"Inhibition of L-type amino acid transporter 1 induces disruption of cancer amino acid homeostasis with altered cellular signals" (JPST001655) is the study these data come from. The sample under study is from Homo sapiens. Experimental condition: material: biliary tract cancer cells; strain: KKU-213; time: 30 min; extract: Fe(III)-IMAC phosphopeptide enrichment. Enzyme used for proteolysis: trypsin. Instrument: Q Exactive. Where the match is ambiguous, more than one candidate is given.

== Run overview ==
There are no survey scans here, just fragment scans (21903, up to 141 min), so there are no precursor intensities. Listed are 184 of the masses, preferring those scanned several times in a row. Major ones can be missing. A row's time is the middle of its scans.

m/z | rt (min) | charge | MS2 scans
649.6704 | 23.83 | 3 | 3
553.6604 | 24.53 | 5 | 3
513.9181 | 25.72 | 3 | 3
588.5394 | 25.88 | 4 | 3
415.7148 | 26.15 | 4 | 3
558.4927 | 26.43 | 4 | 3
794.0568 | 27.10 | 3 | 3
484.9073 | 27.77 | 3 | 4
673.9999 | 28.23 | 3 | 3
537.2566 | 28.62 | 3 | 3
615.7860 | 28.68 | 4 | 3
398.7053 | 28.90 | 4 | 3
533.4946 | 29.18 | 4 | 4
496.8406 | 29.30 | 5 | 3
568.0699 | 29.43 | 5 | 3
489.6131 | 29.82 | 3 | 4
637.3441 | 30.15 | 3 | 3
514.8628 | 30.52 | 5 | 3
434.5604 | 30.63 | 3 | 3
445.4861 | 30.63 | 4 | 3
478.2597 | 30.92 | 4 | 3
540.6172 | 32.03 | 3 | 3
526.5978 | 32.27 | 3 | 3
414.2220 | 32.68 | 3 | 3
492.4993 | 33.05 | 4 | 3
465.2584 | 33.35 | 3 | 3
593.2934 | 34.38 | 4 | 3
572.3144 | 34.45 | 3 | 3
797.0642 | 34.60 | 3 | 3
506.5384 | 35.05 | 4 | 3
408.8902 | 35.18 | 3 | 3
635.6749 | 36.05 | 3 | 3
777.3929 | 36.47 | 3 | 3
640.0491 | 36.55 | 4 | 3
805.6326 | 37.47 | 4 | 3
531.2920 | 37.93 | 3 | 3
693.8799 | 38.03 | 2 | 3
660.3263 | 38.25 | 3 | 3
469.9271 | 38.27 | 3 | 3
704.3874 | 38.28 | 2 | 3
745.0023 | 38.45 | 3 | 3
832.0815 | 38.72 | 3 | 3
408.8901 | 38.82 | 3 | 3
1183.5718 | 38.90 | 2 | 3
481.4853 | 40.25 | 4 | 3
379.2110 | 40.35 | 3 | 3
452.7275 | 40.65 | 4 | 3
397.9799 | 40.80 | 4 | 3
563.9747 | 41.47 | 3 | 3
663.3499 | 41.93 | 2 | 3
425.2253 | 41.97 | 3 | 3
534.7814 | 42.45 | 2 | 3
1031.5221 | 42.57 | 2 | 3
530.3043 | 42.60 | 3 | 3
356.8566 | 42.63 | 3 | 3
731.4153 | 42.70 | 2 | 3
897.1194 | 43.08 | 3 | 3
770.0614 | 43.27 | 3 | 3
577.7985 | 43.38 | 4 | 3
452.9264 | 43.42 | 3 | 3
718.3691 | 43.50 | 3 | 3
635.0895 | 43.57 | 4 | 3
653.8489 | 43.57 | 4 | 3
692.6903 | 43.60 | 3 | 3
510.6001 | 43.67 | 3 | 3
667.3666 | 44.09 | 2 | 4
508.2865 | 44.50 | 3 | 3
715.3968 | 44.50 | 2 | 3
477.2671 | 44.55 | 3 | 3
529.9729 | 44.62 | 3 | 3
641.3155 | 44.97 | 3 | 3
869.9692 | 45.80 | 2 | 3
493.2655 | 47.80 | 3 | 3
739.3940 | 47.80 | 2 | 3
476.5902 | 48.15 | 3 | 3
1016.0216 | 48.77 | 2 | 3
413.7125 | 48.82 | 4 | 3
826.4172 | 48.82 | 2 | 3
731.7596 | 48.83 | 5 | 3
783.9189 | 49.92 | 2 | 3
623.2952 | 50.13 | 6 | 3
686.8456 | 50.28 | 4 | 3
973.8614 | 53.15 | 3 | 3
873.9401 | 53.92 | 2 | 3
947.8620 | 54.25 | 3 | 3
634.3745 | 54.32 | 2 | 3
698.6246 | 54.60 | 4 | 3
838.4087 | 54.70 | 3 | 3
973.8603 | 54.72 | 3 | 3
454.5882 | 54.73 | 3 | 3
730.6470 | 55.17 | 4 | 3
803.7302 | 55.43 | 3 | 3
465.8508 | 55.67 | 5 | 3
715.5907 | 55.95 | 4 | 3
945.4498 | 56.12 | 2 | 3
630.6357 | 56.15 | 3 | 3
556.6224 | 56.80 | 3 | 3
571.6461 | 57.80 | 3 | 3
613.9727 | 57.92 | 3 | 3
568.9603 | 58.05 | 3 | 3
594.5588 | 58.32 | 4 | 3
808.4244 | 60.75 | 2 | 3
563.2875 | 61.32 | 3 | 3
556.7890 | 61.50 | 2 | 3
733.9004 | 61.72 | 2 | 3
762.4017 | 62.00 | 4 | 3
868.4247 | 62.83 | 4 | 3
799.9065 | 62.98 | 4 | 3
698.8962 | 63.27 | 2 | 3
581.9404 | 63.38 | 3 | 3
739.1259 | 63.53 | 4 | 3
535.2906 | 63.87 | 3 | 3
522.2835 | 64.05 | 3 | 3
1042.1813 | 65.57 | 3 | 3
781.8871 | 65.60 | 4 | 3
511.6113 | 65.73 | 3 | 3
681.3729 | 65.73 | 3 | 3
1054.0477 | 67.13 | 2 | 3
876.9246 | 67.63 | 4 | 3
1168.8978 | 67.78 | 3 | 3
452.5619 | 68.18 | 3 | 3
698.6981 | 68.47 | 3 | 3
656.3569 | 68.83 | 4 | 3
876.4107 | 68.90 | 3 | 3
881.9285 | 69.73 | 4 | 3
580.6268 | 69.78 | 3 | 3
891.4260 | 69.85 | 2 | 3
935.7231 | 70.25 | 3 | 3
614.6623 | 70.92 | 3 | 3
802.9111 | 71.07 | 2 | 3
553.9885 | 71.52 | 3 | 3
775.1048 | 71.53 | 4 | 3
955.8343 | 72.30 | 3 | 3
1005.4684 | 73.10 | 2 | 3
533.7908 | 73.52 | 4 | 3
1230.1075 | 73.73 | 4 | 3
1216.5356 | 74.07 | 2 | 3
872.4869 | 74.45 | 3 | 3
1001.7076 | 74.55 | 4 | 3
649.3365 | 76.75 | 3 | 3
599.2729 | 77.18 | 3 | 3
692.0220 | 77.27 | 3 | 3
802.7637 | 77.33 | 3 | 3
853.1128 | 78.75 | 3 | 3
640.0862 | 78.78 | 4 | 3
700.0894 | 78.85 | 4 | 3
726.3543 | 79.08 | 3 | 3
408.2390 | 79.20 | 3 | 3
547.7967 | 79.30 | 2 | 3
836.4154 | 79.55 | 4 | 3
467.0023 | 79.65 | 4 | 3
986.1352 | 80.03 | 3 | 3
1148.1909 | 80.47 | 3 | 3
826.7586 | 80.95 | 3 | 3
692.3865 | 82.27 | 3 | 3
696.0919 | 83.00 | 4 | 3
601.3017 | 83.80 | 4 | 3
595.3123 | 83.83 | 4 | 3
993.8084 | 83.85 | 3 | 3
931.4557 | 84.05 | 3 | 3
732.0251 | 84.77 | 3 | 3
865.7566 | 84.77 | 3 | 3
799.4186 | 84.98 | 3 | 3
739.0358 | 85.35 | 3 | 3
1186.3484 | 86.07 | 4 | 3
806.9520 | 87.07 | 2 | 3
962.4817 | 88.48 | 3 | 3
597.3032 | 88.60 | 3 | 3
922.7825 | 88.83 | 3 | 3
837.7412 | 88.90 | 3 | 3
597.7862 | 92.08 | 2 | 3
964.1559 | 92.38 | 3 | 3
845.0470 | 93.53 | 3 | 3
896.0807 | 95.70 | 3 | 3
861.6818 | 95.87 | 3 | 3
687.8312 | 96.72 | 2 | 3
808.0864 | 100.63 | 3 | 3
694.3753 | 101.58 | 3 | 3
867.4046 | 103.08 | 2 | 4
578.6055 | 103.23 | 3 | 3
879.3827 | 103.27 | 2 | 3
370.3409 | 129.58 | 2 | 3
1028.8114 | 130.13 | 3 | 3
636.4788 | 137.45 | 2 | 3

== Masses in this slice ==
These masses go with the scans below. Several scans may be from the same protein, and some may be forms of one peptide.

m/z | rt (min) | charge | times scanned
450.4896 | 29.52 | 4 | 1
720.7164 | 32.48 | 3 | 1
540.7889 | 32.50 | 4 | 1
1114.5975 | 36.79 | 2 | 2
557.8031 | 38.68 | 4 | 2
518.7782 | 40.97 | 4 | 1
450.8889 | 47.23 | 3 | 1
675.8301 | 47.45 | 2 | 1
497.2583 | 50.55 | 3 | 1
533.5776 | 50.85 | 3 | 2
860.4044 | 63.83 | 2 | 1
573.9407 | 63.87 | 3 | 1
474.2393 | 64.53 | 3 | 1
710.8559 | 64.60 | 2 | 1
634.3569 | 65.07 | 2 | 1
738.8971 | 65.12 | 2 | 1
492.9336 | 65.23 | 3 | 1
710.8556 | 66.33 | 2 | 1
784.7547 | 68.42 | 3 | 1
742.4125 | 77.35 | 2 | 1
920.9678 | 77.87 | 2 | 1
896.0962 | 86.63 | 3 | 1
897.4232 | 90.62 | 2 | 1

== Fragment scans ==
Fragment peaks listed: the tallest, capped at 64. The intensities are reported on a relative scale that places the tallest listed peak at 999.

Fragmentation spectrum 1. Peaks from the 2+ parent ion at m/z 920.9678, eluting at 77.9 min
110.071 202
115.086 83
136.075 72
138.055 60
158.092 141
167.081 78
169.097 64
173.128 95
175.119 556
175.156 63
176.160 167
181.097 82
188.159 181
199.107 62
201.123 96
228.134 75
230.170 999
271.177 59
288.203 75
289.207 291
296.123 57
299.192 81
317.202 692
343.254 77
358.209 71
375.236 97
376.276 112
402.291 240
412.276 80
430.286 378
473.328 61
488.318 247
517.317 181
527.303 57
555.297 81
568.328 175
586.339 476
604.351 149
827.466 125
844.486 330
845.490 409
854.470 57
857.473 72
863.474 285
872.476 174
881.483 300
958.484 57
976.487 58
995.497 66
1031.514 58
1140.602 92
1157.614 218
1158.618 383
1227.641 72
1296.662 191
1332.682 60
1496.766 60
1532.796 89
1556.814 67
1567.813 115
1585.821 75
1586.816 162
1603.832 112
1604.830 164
Fragment matches: 175.12 y1, 288.20 y2, 375.24 y3, 488.32 y4, 844.49 y7, 1157.61 y10, 317.20 b1, 430.29 b2, 517.32 b3, 158.09 y1-NH3, 271.18 y2-NH3, 358.21 y3-NH3, 827.47 y7-NH3, 412.28 b2-H2O, 586.34 b4-H3PO4, 289.21 a1, 402.29 a2, 173.13 int LS-CO, 181.10 int PT-H2O, 199.11 int PT, 201.12 int LS, 228.13 int NL, 230.17 whole tag
Candidates, best first: {"[TMT6plex]-SLSS[Phospho]PTDNLELSLR": "95%", "[TMT6plex]-SLSSPT[Phospho]DNLELSLR": "5%"}
Protein: ARF GTPase-activating protein GIT1 (GIT1, Q9Y2X7)

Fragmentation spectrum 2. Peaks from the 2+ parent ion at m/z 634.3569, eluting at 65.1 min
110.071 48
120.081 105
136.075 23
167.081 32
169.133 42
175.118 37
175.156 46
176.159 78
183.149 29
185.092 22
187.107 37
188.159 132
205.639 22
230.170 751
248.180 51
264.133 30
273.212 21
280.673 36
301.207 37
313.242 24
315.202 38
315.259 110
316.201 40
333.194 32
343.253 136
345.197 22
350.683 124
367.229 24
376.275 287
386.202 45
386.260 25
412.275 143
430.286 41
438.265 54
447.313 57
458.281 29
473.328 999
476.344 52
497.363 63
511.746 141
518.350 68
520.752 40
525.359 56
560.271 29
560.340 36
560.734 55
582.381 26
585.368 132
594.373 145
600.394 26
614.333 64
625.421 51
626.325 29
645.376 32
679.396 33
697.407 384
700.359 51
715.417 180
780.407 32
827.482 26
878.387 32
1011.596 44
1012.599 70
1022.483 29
Fragment matches: 376.28 y1, 473.33 y2, 645.38 y4, 343.25 b1, 827.48 y6-H3PO4, 412.28 b2-H3PO4, 525.36 b3-H3PO4, 582.38 b4-H3PO4, 697.41 b5-H3PO4, 315.26 a1, 585.37 prec-H3PO4++, 230.17 whole tag
Candidates, best first: {"[TMT6plex]-LS[Phospho]LGDPK[TMT6plex]": "99%"}
Protein: Insulin receptor substrate 1 (IRS1, P35568)

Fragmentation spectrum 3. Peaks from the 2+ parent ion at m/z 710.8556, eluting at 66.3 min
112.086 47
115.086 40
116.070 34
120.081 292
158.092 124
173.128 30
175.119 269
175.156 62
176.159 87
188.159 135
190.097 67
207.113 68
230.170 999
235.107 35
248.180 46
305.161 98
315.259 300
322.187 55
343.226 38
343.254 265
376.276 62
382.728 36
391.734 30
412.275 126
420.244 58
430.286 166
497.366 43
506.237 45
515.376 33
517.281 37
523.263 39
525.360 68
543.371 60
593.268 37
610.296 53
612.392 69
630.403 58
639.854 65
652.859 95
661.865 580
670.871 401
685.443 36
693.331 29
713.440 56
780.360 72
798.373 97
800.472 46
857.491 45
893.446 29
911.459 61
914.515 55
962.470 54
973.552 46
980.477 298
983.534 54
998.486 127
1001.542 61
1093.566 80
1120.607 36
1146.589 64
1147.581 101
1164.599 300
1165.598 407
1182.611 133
Fragment matches: 175.12 y1, 322.19 y2, 523.26 y5, 610.30 y6, 343.25 b1, 430.29 b2, 543.37 b3, 630.40 b4, 158.09 y1-NH3, 305.16 y2-NH3, 506.24 y5-NH3, 593.27 y6-NH3, 693.33 y7-H3PO4, 780.36 y8-H3PO4, 893.45 y9-H3PO4, 980.48 y10-H3PO4, 412.28 b2-H2O, 525.36 b3-H2O, 612.39 b4-H2O, 713.44 b5-H3PO4, 800.47 b6-H3PO4, 857.49 b7-H3PO4, 914.52 b8-H3PO4, 1001.54 b9-H3PO4, 315.26 a1, 515.38 a3, 661.87 prec-H3PO4++, 207.11 int SF-CO, 235.11 int SF, 112.09 Imm-R-NH3, 120.08 Imm-F, 230.17 whole tag
Candidates, best first: {"[TMT6plex]-ISIST[Phospho]SGGSFR": "80%", "[TMT6plex]-IS[Phospho]ISTSGGSFR": "10%", "[TMT6plex]-ISIS[Phospho]TSGGSFR": "5%"}
Protein: Keratin, type II cytoskeletal 5 (KRT5, P13647) (or a close relative), a common contaminant

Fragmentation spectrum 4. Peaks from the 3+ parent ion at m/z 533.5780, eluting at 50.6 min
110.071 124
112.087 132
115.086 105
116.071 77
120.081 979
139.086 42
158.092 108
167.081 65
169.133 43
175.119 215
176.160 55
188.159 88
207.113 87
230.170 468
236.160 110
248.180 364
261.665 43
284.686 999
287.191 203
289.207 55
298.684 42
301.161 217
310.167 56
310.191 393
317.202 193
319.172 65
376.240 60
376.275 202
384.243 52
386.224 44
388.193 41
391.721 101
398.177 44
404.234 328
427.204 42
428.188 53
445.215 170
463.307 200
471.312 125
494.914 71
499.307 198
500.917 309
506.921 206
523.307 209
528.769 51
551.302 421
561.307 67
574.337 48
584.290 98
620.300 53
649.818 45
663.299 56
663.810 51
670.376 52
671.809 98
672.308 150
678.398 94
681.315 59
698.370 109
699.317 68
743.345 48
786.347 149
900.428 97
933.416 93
Fragment matches: 175.12 y1, 319.17 y3, 317.20 b1, 404.23 b2, 551.30 b3, 698.37 b4, 900.43 b6, 528.77 b7++, 158.09 y1-NH3, 301.16 y3-H2O, 388.19 y4-H3PO4, 445.22 y5-H3PO4, 386.22 b2-H2O, 620.30 b10-H3PO4++, 663.81 b11-H3PO4++, 289.21 a1, 376.24 a2, 523.31 a3, 670.38 a4, 500.92 prec-H3PO4+++, 112.09 Imm-R-NH3, 120.08 Imm-F, 230.17 whole tag
Candidates, best first: {"[TMT6plex]-SSFFSDRGS[Phospho]GSR": "90%", "[TMT6plex]-SSFFSDRGSGS[Phospho]R": "5%"}
Protein: ATP-dependent RNA helicase DDX3X (DDX3X, O00571)

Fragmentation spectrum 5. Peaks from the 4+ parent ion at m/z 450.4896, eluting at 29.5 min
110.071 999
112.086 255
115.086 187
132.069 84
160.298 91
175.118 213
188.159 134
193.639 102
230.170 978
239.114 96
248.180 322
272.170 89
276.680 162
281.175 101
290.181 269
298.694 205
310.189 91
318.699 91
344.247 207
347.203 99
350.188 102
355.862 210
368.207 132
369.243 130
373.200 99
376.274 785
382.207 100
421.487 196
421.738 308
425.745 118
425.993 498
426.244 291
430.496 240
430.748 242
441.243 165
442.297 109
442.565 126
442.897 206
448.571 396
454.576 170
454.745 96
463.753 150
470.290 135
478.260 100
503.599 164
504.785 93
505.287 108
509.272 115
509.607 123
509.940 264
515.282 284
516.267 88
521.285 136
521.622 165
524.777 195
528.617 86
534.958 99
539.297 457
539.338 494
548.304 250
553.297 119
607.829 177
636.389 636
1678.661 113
Fragment matches: 376.27 y1, 539.34 y2, 636.39 y3, 318.70 y3++, 504.79 y6++, 193.64 b1++, 310.19 y3-NH3++, 539.30 y7-H3PO4++, 607.83 y8-H3PO4++, 470.29 b2-NH3, 347.20 b4-H3PO4++, 425.99 prec-H3PO4++++, 110.07 Imm-H, 112.09 Imm-R-NH3, 230.17 whole tag, 426.24 prec-H3PO4++++ 13C, 505.29 y6++ 13C
Candidates, best first: {"[TMT6plex]-RTHS[Phospho]SERPYK[TMT6plex]": "95%"}
Protein: Zinc finger protein 319 (ZNF319, Q9P2F9)

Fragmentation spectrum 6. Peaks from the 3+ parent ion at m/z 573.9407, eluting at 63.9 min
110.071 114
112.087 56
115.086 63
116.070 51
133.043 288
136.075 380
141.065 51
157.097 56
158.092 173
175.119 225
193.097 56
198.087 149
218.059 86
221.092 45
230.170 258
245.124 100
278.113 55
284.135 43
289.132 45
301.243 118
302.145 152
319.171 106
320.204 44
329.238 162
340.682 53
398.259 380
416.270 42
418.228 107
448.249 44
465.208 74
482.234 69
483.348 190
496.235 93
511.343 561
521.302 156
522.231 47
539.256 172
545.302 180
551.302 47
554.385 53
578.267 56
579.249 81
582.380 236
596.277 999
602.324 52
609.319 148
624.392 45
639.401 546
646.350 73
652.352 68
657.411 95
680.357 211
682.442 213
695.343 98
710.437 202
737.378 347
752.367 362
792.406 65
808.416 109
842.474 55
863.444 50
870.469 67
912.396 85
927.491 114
Fragment matches: 175.12 y1, 319.17 y3, 482.23 y4, 539.26 y5, 596.28 y6, 695.34 y7, 752.37 y8, 912.40 y9, 329.24 b1, 496.24 b2, 609.32 b3, 680.36 b4, 737.38 b5, 808.42 b6, 158.09 y1-NH3, 245.12 y2-NH3, 302.15 y3-NH3, 465.21 y4-NH3, 522.23 y5-NH3, 578.27 y6-H2O, 579.25 y6-NH3, 398.26 b2-H3PO4, 511.34 b3-H3PO4, 582.38 b4-H3PO4, 639.40 b5-H3PO4, 710.44 b6-H3PO4, 870.47 b7-H3PO4, 927.49 b8-H3PO4, 301.24 a1, 157.10 int GV, 193.10 int GY-CO, 218.06 int C[Carbamidomethyl]G, 221.09 int GY, 278.11 int GGY, 112.09 Imm-R-NH3, 133.04 Imm-C(cam), 136.08 Imm-Y, 230.17 whole tag
Candidates, best first: {"[TMT6plex]-VS[Phospho]LAGAC[Carbamidomethyl]GVGGYGSR": "99%"}
Protein: Keratin, type II cytoskeletal 5 (KRT5, P13647) (or a close relative), a common contaminant

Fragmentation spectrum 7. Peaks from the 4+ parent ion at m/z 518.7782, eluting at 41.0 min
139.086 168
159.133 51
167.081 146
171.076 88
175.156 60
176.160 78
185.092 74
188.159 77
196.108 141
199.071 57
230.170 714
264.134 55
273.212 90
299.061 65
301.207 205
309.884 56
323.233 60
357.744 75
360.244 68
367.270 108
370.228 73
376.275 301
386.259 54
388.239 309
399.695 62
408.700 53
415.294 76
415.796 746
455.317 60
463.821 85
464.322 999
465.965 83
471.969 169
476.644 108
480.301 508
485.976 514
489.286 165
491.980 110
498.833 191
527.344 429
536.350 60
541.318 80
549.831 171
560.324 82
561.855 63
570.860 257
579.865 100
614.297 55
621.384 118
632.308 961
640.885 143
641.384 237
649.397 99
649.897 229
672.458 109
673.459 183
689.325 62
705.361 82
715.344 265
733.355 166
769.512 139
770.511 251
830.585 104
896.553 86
Fragment matches: 376.28 y1, 367.27 y2++, 830.59 y3, 415.80 y3++, 464.32 y4++, 309.88 y4+++, 301.21 b1, 388.24 b2, 632.31 b4, 733.36 b5, 498.83 y5-H3PO4++, 527.34 y6-H3PO4++, 570.86 y7-H3PO4++, 621.38 y8-H3PO4++, 370.23 b2-H2O, 614.30 b4-H2O, 715.34 b5-H2O, 273.21 a1, 360.24 a2, 489.29 a3, 705.36 a5, 455.32 int PK[TMT6plex], 230.17 whole tag
Candidates, best first: {"[TMT6plex]-ASEDTTSGS[Phospho]PPK[TMT6plex]K[TMT6plex]": "95%"}
Protein: Apoptosis inhibitor 5 (API5, Q9BZZ5)

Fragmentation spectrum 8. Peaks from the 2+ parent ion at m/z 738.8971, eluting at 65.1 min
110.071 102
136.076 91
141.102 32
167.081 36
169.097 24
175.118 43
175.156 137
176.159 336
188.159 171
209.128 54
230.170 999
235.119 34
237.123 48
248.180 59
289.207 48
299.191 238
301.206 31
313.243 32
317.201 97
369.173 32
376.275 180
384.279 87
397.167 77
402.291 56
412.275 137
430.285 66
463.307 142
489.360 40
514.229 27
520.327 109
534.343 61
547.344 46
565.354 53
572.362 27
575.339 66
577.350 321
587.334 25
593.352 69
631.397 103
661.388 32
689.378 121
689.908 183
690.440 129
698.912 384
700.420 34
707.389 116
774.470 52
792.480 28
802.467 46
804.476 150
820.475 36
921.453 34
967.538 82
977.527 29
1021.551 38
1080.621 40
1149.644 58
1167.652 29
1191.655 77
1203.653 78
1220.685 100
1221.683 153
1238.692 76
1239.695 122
Fragment matches: 376.28 y1, 463.31 y2, 520.33 y3, 577.35 y4, 804.48 y6, 967.54 y7, 1080.62 y8, 397.17 b1, 412.28 b2-H3PO4, 575.34 b3-H3PO4, 689.38 b4-H3PO4, 802.47 b5-H3PO4, 369.17 a1, 689.91 prec-H3PO4++, 136.08 Imm-Y, 230.17 whole tag
Candidates, best first: {"[TMT6plex]-S[Phospho]LYNLGGSK[TMT6plex]": "99%"}
Protein: Keratin, type II cytoskeletal 5 (KRT5, P13647) (or a close relative), a common contaminant

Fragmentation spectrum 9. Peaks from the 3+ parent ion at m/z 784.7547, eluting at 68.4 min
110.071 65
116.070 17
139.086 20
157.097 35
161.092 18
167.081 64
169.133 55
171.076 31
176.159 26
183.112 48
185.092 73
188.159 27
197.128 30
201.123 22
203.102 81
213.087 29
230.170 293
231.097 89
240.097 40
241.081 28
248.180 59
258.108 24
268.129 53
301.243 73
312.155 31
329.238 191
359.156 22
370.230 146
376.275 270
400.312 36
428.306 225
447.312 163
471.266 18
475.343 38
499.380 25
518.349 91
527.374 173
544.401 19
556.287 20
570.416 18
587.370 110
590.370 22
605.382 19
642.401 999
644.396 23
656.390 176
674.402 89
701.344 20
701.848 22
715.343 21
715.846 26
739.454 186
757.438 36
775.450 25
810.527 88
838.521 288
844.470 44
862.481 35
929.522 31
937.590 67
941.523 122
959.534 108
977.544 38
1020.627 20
Fragment matches: 376.28 y1, 447.31 y2, 518.35 y3, 605.38 y4, 329.24 b1, 428.31 b2, 527.37 b3, 642.40 b4, 739.45 b5, 838.52 b6, 937.59 b7, 587.37 y4-H2O, 674.40 y5-H3PO4, 775.45 y6-H3PO4, 862.48 y7-H3PO4, 959.53 y8-H3PO4, 1020.63 b8-H2O, 301.24 a1, 400.31 a2, 499.38 a3, 810.53 a6, 157.10 int PS-CO, 167.08 int PS-H2O, 169.13 int PV-CO, 183.11 int VT-H2O, 185.09 int PS, 197.13 int PV, 201.12 int VT, 203.10 int TE-CO, 213.09 int DP, 231.10 int TE, 240.10 int EQ-H2O, 258.11 int EQ, 312.16 int VDP, 359.16 int TEQ, 230.17 whole tag
Candidates, best first: {"[TMT6plex]-VVVDPVVTEQPSTS[Phospho]SAAK[TMT6plex]": "55%", "[TMT6plex]-VVVDPVVTEQPSTSS[Phospho]AAK[TMT6plex]": "25%", "[TMT6plex]-VVVDPVVT[Phospho]EQPSTSSAAK[TMT6plex]": "10%", "[TMT6plex]-VVVDPVVTEQPST[Phospho]SSAAK[TMT6plex]": "5%"}
Protein: PH-interacting protein (PHIP, Q8WWQ0)

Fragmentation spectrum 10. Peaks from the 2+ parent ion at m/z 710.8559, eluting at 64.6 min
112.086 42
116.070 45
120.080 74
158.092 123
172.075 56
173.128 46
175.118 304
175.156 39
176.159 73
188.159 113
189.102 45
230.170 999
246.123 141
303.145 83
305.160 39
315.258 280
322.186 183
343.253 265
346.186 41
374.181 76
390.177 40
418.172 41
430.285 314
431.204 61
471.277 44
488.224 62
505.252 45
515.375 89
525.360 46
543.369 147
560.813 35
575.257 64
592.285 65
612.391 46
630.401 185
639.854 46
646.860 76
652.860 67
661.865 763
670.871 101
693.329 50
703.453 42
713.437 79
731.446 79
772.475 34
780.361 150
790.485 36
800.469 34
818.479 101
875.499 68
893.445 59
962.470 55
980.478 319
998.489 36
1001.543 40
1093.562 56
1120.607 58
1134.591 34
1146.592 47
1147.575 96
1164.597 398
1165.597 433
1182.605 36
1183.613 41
Fragment matches: 175.12 y1, 322.19 y2, 343.25 b1, 430.29 b2, 543.37 b3, 630.40 b4, 731.45 b5, 818.48 b6, 875.50 b7, 158.09 y1-NH3, 305.16 y2-NH3, 505.25 y5-H3PO4, 592.29 y6-H3PO4, 693.33 y7-H3PO4, 780.36 y8-H3PO4, 893.45 y9-H3PO4, 980.48 y10-H3PO4, 525.36 b3-H2O, 612.39 b4-H2O, 713.44 b5-H2O, 800.47 b6-H2O, 1001.54 b9-H3PO4, 315.26 a1, 515.38 a3, 703.45 a5, 790.49 a6, 661.87 prec-H3PO4++, 112.09 Imm-R-NH3, 120.08 Imm-F, 230.17 whole tag
Candidates, best first: {"[TMT6plex]-ISISTSGGS[Phospho]FR": "99%"}
Protein: Keratin, type II cytoskeletal 5 (KRT5, P13647) (or a close relative), a common contaminant

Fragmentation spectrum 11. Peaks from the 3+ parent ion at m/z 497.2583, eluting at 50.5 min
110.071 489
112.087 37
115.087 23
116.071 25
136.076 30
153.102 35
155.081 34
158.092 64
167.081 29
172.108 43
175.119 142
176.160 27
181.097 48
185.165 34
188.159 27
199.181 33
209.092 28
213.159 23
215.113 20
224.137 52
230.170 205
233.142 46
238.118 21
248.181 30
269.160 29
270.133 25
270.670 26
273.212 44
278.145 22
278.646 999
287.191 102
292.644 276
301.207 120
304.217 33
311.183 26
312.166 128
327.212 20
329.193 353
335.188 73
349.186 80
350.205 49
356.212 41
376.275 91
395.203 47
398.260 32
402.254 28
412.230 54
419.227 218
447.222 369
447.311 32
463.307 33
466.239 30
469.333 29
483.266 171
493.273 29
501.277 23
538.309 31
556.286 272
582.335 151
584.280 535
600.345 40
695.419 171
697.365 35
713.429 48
Fragment matches: 175.12 y1, 329.19 y3, 287.19 b1, 447.22 b2, 584.28 b3, 292.64 b3++, 697.37 b4, 349.19 b4++, 158.09 y1-NH3, 215.11 y2-NH3, 311.18 y3-H2O, 312.17 y3-NH3, 412.23 y4-H3PO4, 483.27 y5-H3PO4, 582.34 y6-H3PO4, 695.42 y7-H3PO4, 419.23 a2, 556.29 a3, 155.08 int PG, 185.17 int LV-CO, 213.16 int LV, 110.07 Imm-H, 112.09 Imm-R-NH3, 230.17 whole tag
Candidates, best first: {"[TMT6plex]-GC[Carbamidomethyl]HLLVAT[Phospho]PGR": "99%"}
Protein: ATP-dependent RNA helicase DDX3X (DDX3X, O00571) (or a close relative)

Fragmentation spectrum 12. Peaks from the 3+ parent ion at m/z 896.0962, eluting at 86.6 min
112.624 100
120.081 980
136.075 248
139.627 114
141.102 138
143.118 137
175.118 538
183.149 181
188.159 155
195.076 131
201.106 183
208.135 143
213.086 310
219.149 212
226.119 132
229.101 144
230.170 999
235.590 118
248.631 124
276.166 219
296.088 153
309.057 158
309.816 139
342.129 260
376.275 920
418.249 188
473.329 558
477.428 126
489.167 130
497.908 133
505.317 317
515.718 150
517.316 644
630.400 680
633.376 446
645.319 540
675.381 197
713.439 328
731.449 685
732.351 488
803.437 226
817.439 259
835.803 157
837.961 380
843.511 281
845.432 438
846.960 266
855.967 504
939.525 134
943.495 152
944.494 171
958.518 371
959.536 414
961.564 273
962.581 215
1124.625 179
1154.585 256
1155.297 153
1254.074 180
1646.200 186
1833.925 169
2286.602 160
Fragment matches: 175.12 y1, 276.17 y2, 675.38 y6, 803.44 y7, 418.25 b2, 517.32 b3, 630.40 b4, 731.45 b5, 959.54 b7, 943.50 y9-H3PO4, 713.44 b5-H2O, 120.08 Imm-F, 230.17 whole tag, 944.49 y9-H3PO4 13C
Candidates, best first: {"[TMT6plex]-STVLTPMFVET[Phospho]QAS[Phospho]QGTLQTR with an M+2 precursor": "95%"}
Protein: DNA-dependent protein kinase catalytic subunit (PRKDC, P78527)

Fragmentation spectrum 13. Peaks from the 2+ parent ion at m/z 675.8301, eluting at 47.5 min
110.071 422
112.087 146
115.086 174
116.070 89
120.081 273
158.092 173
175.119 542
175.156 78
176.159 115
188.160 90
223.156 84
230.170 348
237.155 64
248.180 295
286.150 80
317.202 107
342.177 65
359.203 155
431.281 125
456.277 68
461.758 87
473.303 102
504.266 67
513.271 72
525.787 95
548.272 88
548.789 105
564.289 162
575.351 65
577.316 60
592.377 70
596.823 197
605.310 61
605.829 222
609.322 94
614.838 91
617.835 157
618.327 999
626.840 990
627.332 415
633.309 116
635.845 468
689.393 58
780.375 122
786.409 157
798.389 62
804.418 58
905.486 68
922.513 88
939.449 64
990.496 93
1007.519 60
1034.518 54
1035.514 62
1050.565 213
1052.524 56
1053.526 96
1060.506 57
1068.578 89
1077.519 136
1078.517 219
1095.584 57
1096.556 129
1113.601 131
Fragment matches: 175.12 y1, 564.29 y6, 317.20 b1, 473.30 b2, 158.09 y1-NH3, 286.15 y3-NH3, 633.31 y7-H3PO4, 780.38 y8-H3PO4, 456.28 b2-NH3, 689.39 b4-H3PO4, 1007.52 b8-H3PO4, 504.27 b8-H3PO4++, 592.38 a3, 626.84 prec-H3PO4++, 112.09 Imm-R-NH3, 120.08 Imm-F, 230.17 whole tag
Candidates, best first: {"[TMT6plex]-SRFS[Phospho]GGFGAR": "85%"}
Protein: ATP-dependent RNA helicase DDX3X (DDX3X, O00571)

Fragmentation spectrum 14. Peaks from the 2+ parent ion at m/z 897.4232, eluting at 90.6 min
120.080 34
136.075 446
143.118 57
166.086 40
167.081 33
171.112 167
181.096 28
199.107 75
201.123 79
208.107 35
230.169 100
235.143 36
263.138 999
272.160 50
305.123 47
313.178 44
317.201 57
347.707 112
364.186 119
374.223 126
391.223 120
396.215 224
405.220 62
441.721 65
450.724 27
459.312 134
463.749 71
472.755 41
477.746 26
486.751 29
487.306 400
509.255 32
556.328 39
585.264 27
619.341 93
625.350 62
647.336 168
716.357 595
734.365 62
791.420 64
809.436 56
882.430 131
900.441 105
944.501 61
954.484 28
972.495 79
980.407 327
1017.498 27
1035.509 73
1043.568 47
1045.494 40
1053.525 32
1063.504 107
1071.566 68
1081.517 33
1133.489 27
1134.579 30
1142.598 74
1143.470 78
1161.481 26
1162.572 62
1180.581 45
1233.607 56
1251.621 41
Fragment matches: 166.09 y1, 263.14 y2, 364.19 y3, 317.20 b1, 374.22 b2, 487.31 b3, 647.34 b4, 1161.48 b8, 716.36 b5-H3PO4, 900.44 b7-H3PO4, 980.41 b7-H2O, 1063.50 b8-H3PO4, 1143.47 b8-H2O, 1162.57 b9-H3PO4, 1233.61 b10-H3PO4, 459.31 a3, 619.34 a4, 1133.49 a8, 143.12 int GL-CO, 171.11 int GL, 181.10 int TP-H2O, 199.11 int TP, 201.12 int VT, 272.16 int AVT, 120.08 Imm-F, 136.08 Imm-Y, 230.17 whole tag
Candidates, best first: {"[TMT6plex]-SGLC[Carbamidomethyl]S[Phospho]PSYVAVTPF": "85%", "[TMT6plex]-SGLC[Carbamidomethyl]SPSYVAVT[Phospho]PF": "10%", "[TMT6plex]-SGLC[Carbamidomethyl]SPS[Phospho]YVAVTPF": "5%"}
Protein: Myc proto-oncogene protein (MYC, P01106)

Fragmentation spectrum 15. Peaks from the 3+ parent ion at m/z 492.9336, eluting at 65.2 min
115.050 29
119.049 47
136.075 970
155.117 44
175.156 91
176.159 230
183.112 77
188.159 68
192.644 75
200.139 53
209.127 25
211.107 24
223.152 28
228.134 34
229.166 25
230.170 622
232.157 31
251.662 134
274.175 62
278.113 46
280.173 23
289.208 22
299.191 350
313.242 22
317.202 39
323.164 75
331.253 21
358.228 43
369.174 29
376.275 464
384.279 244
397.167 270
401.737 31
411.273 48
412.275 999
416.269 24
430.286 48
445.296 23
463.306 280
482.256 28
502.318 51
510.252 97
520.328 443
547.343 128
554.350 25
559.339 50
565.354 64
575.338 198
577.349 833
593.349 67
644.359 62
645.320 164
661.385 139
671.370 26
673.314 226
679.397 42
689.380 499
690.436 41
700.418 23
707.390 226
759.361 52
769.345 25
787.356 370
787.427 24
Same neutral mass as scan 8, in a different charge state and at about the same time. Recurring here: scan 8's b1, y1, y2, y3 and y4.
Fragment matches: 376.28 y1, 463.31 y2, 232.16 y2++, 520.33 y3, 577.35 y4, 690.44 y5, 397.17 b1, 510.25 b2, 673.31 b3, 787.36 b4, 445.30 y2-H2O, 223.15 y2-H2O++, 502.32 y3-H2O, 251.66 y3-H2O++, 559.34 y4-H2O, 280.17 y4-H2O++, 412.28 b2-H3PO4, 575.34 b3-H3PO4, 689.38 b4-H3PO4, 769.35 b4-H2O, 369.17 a1, 482.26 a2, 645.32 a3, 759.36 a4, 115.05 int GG, 200.14 int NL-CO, 228.13 int NL, 278.11 int YN, 136.08 Imm-Y, 230.17 whole tag
Candidates, best first: {"[TMT6plex]-S[Phospho]LYNLGGSK[TMT6plex]": "99%"}
Protein: Keratin, type II cytoskeletal 5 (KRT5, P13647) (or a close relative), a common contaminant

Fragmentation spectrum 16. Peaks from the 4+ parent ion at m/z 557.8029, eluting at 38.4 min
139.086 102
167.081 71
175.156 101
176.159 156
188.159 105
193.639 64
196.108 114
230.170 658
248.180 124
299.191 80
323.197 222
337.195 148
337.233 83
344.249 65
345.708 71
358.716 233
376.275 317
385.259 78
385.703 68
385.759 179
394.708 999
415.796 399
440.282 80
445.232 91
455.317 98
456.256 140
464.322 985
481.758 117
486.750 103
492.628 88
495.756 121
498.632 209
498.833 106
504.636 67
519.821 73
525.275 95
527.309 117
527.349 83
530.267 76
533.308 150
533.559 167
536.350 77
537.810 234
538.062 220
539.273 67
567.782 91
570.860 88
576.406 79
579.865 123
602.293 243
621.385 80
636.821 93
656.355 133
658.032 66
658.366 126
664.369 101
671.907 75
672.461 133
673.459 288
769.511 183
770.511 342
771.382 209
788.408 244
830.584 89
Compared with scan 7, this peptide measures about 156.10 Da heavier. Recurring here: that scan's y1, y3, y3++ and y4++. Shifted by that mass: that scan's b4 to 788.41 (b5 here).
Fragment matches: 376.28 y1, 830.58 y3, 415.80 y3++, 464.32 y4++, 193.64 b1++, 337.20 b4++, 788.41 b5, 394.71 b5++, 445.23 b6++, 495.76 b7++, 539.27 b8++, 567.78 b9++, 498.83 y5-H3PO4++, 527.35 y6-H3PO4++, 570.86 y7-H3PO4++, 621.39 y8-H3PO4++, 671.91 y9-H3PO4++, 440.28 b2-NH3, 527.31 b3-NH3, 656.36 b4-NH3, 771.38 b5-NH3, 385.70 b5-H2O++, 486.75 b7-H2O++, 530.27 b8-H2O++, 602.29 b10-H3PO4++, 533.31 prec-H3PO4++++, 455.32 int PK[TMT6plex], 230.17 whole tag, 533.56 prec-H3PO4++++ 13C
Candidates, best first: {"[TMT6plex]-RASEDTTSGS[Phospho]PPK[TMT6plex]K[TMT6plex]": "95%"}
Protein: Apoptosis inhibitor 5 (API5, Q9BZZ5)

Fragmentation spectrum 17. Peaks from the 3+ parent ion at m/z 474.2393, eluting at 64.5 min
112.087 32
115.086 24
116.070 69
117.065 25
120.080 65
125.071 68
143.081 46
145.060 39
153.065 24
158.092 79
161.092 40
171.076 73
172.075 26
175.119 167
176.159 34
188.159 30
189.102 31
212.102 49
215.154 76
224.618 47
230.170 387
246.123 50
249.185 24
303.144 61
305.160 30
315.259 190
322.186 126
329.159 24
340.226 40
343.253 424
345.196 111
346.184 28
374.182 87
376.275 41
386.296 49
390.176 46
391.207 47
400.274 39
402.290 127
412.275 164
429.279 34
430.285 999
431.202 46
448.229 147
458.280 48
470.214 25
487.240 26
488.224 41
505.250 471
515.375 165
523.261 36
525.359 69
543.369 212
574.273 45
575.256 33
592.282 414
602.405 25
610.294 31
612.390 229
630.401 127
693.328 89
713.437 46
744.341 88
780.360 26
The same neutral mass as scan 10, at another charge and at about the same time. Recurring here: scan 10's b1, b2, b3, b4, y1 and y2.
Fragment matches: 175.12 y1, 322.19 y2, 343.25 b1, 430.29 b2, 543.37 b3, 630.40 b4, 158.09 y1-NH3, 305.16 y2-NH3, 391.21 y3-H3PO4, 448.23 y4-H3PO4, 224.62 y4-H3PO4++, 505.25 y5-H3PO4, 592.28 y6-H3PO4, 693.33 y7-H3PO4, 780.36 y8-H3PO4, 412.28 b2-H2O, 525.36 b3-H2O, 612.39 b4-H2O, 713.44 b5-H2O, 315.26 a1, 402.29 a2, 515.38 a3, 602.41 a4, 117.07 int SG-CO, 145.06 int SG, 112.09 Imm-R-NH3, 120.08 Imm-F, 230.17 whole tag
Candidates, best first: {"[TMT6plex]-ISISTSGGS[Phospho]FR": "99%"}
Protein: Keratin, type II cytoskeletal 5 (KRT5, P13647) (or a close relative), a common contaminant

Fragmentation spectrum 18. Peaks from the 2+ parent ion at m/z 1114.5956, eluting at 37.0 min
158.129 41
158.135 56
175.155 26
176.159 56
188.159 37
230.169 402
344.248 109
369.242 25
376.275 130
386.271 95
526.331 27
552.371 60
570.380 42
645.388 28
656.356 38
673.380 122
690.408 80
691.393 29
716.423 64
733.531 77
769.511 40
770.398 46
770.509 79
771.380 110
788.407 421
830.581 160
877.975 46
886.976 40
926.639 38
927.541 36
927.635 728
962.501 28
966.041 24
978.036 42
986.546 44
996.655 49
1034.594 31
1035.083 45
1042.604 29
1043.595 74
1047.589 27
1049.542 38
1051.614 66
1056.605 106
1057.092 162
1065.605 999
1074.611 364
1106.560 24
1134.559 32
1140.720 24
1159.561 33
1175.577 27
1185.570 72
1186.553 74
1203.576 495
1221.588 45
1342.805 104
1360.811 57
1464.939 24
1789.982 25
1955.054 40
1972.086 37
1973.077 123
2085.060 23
Same neutral mass as scan 16, in a different charge state. Shared peaks include scan 16's b5, y1 and y3.
Fragment matches: 376.28 y1, 733.53 y2, 830.58 y3, 927.64 y4, 386.27 b1, 673.38 b4, 788.41 b5, 1134.56 b9, 996.66 y5-H3PO4, 1140.72 y7-H3PO4, 1342.81 y9-H3PO4, 526.33 b3-H2O, 656.36 b4-NH3, 770.40 b5-H2O, 771.38 b5-NH3, 1203.58 b10-H3PO4, 877.98 b13-H3PO4++, 645.39 a4, 1106.56 a9, 1065.61 prec-H3PO4++, 552.37 int PPK[TMT6plex], 230.17 whole tag
Candidates, best first: {"[TMT6plex]-RASEDTTSGS[Phospho]PPK[TMT6plex]K[TMT6plex]": "99%"}
Protein: Apoptosis inhibitor 5 (API5, Q9BZZ5)

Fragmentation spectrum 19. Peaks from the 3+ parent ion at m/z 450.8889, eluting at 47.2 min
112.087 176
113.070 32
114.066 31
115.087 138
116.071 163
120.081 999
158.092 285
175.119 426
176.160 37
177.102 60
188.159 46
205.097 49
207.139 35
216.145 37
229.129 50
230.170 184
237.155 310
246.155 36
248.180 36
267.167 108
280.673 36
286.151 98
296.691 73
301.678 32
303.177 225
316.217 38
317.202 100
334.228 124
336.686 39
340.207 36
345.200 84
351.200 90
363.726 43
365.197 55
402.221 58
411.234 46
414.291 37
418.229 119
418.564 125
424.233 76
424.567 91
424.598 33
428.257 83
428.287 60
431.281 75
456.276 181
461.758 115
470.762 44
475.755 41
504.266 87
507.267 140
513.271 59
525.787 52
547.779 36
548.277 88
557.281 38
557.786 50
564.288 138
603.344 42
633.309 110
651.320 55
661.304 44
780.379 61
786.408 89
Same neutral mass as scan 13, at another charge and at about the same time. The peaks in common include that scan's b1, y1 and y6.
Fragment matches: 175.12 y1, 246.16 y2, 303.18 y3, 507.27 y5, 564.29 y6, 317.20 b1, 237.16 b2++, 158.09 y1-NH3, 229.13 y2-NH3, 286.15 y3-NH3, 633.31 y7-H3PO4, 780.38 y8-H3PO4, 456.28 b2-NH3, 603.34 b3-NH3, 345.20 b4-H3PO4++, 402.22 b6-H3PO4++, 475.76 b7-H3PO4++, 504.27 b8-H3PO4++, 418.23 prec-H3PO4+++, 177.10 int GF-CO, 205.10 int GF, 112.09 Imm-R-NH3, 120.08 Imm-F, 230.17 whole tag, 418.56 prec-H3PO4+++ 13C
Candidates, best first: {"[TMT6plex]-SRFS[Phospho]GGFGAR": "99%"}
Protein: ATP-dependent RNA helicase DDX3X (DDX3X, O00571)

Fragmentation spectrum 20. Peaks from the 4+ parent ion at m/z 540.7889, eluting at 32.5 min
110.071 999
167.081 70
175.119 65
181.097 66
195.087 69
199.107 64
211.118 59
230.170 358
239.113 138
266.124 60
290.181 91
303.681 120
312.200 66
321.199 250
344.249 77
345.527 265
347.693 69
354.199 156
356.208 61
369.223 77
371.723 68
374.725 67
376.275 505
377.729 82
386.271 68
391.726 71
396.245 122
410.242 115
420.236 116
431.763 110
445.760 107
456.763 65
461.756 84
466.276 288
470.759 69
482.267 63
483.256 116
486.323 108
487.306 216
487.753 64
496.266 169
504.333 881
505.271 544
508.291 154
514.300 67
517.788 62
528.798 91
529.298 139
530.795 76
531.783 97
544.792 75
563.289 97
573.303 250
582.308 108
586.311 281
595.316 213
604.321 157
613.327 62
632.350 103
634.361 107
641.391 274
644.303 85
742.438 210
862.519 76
Fragment matches: 376.28 y1, 504.33 y2, 641.39 y3, 321.20 y3++, 742.44 y4, 371.72 y4++, 386.27 b1, 356.21 b4++, 391.73 b5++, 420.24 b6++, 470.76 b7++, 486.32 y2-H2O, 487.31 y2-NH3, 347.69 b4-NH3++, 461.76 b7-H2O++, 505.27 b8-H3PO4++, 604.32 b10-H3PO4++, 644.30 b10-H2O++, 181.10 int PT-H2O, 199.11 int PT, 211.12 int TH-CO, 239.11 int TH, 266.12 int HQ, 110.07 Imm-H, 230.17 whole tag
Candidates, best first: {"[TMT6plex]-RTHSAGTS[Phospho]PTITHQK[TMT6plex]": "85%", "[TMT6plex]-RTHSAGT[Phospho]SPTITHQK[TMT6plex]": "10%"}
Protein: Insulin receptor substrate 1 (IRS1, P35568)

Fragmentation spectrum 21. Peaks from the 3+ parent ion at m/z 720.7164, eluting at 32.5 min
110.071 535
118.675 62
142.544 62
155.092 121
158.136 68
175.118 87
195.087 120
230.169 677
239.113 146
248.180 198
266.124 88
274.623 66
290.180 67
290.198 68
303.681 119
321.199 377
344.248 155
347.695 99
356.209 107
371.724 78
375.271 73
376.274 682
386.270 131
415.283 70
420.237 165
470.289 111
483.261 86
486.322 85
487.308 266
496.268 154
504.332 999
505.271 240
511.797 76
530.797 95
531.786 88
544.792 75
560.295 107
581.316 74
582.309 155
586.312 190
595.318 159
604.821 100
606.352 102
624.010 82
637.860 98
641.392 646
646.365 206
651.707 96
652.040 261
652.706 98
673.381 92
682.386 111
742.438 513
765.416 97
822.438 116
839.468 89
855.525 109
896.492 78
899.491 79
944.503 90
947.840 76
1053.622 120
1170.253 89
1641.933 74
The same neutral mass as scan 20, at another charge and at about the same time. The peaks in common include scan 20's b4++, b6++, y1, y2, y3, y3++, y4 and y4++.
Fragment matches: 376.27 y1, 504.33 y2, 641.39 y3, 321.20 y3++, 742.44 y4, 371.72 y4++, 855.53 y5, 1053.62 y7, 386.27 b1, 356.21 b4++, 839.47 b6, 420.24 b6++, 486.32 y2-H2O, 487.31 y2-NH3, 470.29 b2-NH3, 347.70 b4-NH3++, 765.42 b5-NH3, 822.44 b6-NH3, 505.27 b8-H3PO4++, 239.11 int TH, 266.12 int HQ, 110.07 Imm-H, 230.17 whole tag
Candidates, best first: {"[TMT6plex]-RTHSAGTS[Phospho]PTITHQK[TMT6plex]": "80%", "[TMT6plex]-RTHSAGT[Phospho]SPTITHQK[TMT6plex]": "15%"}
Protein: Insulin receptor substrate 1 (IRS1, P35568)

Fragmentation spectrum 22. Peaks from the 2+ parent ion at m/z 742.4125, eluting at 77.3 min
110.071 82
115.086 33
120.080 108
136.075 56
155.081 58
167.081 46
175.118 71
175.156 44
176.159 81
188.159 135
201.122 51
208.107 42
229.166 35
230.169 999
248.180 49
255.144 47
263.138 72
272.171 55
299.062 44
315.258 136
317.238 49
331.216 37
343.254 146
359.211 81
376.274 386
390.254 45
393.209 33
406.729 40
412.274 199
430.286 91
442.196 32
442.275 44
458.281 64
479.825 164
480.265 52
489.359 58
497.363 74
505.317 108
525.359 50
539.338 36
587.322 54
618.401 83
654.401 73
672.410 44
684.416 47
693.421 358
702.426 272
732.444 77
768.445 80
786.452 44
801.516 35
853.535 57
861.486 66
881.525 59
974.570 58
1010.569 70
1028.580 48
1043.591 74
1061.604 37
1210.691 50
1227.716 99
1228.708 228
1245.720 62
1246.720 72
Fragment matches: 376.27 y1, 505.32 y2, 618.40 y3, 732.44 y4, 861.49 y5, 974.57 y6, 343.25 b1, 1043.59 y7-H3PO4, 412.27 b2-H3PO4, 525.36 b3-H3PO4, 654.40 b4-H3PO4, 768.45 b5-H3PO4, 881.53 b6-H3PO4, 1010.57 b7-H3PO4, 315.26 a1, 693.42 prec-H3PO4++, 230.17 whole tag
Candidates, best first: {"[TMT6plex]-LS[Phospho]LENLEK[TMT6plex]": "99%"}
Protein: Phosphatidylinositide phosphatase SAC2 (INPP5F, Q9Y2H2)

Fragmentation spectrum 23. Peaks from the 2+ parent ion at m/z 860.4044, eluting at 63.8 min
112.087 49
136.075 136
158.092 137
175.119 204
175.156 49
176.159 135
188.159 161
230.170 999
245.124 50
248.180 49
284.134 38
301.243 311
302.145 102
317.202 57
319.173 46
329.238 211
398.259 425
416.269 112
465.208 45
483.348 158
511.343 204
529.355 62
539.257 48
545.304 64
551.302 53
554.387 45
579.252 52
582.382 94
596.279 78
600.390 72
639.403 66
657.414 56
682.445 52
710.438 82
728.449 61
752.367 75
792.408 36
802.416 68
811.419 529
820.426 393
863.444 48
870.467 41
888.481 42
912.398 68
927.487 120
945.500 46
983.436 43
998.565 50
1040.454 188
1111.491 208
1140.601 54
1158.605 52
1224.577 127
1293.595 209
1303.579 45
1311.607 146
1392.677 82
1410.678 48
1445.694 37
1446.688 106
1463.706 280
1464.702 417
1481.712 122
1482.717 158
The same neutral mass as scan 6, in a different charge state and at about the same time. Recurring here: scan 6's b1, y1, y3, y5, y6, y8 and y9.
Fragment matches: 175.12 y1, 319.17 y3, 539.26 y5, 596.28 y6, 752.37 y8, 912.40 y9, 983.44 y10, 1040.45 y11, 1111.49 y12, 1224.58 y13, 329.24 b1, 158.09 y1-NH3, 245.12 y2-NH3, 302.15 y3-NH3, 465.21 y4-NH3, 579.25 y6-NH3, 1293.60 y14-H3PO4, 398.26 b2-H3PO4, 511.34 b3-H3PO4, 582.38 b4-H3PO4, 639.40 b5-H3PO4, 710.44 b6-H3PO4, 870.47 b7-H3PO4, 927.49 b8-H3PO4, 1140.60 b11-H3PO4, 301.24 a1, 811.42 prec-H3PO4++, 112.09 Imm-R-NH3, 136.08 Imm-Y, 230.17 whole tag
Candidates, best first: {"[TMT6plex]-VS[Phospho]LAGAC[Carbamidomethyl]GVGGYGSR": "99%"}
Protein: Keratin, type II cytoskeletal 5 (KRT5, P13647) (or a close relative), a common contaminant

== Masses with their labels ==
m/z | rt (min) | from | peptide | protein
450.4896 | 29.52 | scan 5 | [TMT6plex]-RTHS[Phospho]SERPYK[TMT6plex] | ZNF319
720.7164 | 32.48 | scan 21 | [TMT6plex]-RTHSAGTS[Phospho]PTITHQK[TMT6plex] (site uncertain) | IRS1
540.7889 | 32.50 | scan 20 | [TMT6plex]-RTHSAGTS[Phospho]PTITHQK[TMT6plex] (site uncertain) | IRS1
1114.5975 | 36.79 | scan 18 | [TMT6plex]-RASEDTTSGS[Phospho]PPK[TMT6plex]K[TMT6plex] | API5
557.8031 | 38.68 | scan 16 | [TMT6plex]-RASEDTTSGS[Phospho]PPK[TMT6plex]K[TMT6plex] | API5
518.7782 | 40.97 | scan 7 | [TMT6plex]-ASEDTTSGS[Phospho]PPK[TMT6plex]K[TMT6plex] | API5
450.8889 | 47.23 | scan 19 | [TMT6plex]-SRFS[Phospho]GGFGAR | DDX3X
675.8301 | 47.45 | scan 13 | [TMT6plex]-SRFS[Phospho]GGFGAR | DDX3X
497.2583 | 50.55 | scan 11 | [TMT6plex]-GC[Carbamidomethyl]HLLVAT[Phospho]PGR | DDX3X (or a close relative)
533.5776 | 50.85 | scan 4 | [TMT6plex]-SSFFSDRGS[Phospho]GSR (site uncertain) | DDX3X
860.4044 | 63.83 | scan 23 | [TMT6plex]-VS[Phospho]LAGAC[Carbamidomethyl]GVGGYGSR | KRT5 (or a close relative), a contaminant
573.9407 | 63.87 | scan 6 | [TMT6plex]-VS[Phospho]LAGAC[Carbamidomethyl]GVGGYGSR | KRT5 (or a close relative), a contaminant
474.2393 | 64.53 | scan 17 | [TMT6plex]-ISISTSGGS[Phospho]FR | KRT5 (or a close relative), a contaminant
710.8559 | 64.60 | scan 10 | [TMT6plex]-ISISTSGGS[Phospho]FR | KRT5 (or a close relative), a contaminant
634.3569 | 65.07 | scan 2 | [TMT6plex]-LS[Phospho]LGDPK[TMT6plex] | IRS1
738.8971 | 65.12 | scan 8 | [TMT6plex]-S[Phospho]LYNLGGSK[TMT6plex] | KRT5 (or a close relative), a contaminant
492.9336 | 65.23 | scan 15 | [TMT6plex]-S[Phospho]LYNLGGSK[TMT6plex] | KRT5 (or a close relative), a contaminant
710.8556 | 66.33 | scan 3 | [TMT6plex]-ISIST[Phospho]SGGSFR (site uncertain) | KRT5 (or a close relative), a contaminant
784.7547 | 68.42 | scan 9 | [TMT6plex]-VVVDPVVTEQPSTS[Phospho]SAAK[TMT6plex] (site uncertain) | PHIP
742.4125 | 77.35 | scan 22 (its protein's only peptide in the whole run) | [TMT6plex]-LS[Phospho]LENLEK[TMT6plex] | INPP5F (rests on one peptide)
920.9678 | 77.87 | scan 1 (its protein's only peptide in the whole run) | [TMT6plex]-SLSS[Phospho]PTDNLELSLR (site uncertain) | GIT1 (rests on one peptide)
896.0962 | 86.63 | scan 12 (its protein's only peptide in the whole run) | [TMT6plex]-STVLTPMFVET[Phospho]QAS[Phospho]QGTLQTR with an M+2 precursor | PRKDC (rests on one peptide)
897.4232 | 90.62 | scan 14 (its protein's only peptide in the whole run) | [TMT6plex]-SGLC[Carbamidomethyl]S[Phospho]PSYVAVTPF (site uncertain) | MYC (rests on one peptide)

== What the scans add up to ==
- Scans 2, 20 and 21: 2 peptides of Insulin receptor substrate 1 (IRS1, P35568). These scans cover residues 524-538 and 861-867 of its 1242 residues.
- Scans 3, 6, 8, 10, 15, 17 and 23: 3 peptides of Keratin, type II cytoskeletal 5 (KRT5, P13647), a common contaminant. These scans cover residues 49-72 and 74-84 of its 590 residues.
- Scans 4, 11, 13 and 19: 3 peptides of ATP-dependent RNA helicase DDX3X (DDX3X, O00571). These scans cover residues 82-93, 316-326 and 591-600 of its 662 residues. 1 of the peptides could also come from a close relative.
- Scans 7, 16 and 18: 2 peptides of Apoptosis inhibitor 5 (API5, Q9BZZ5). These scans cover residues 455-468 of its 524 residues.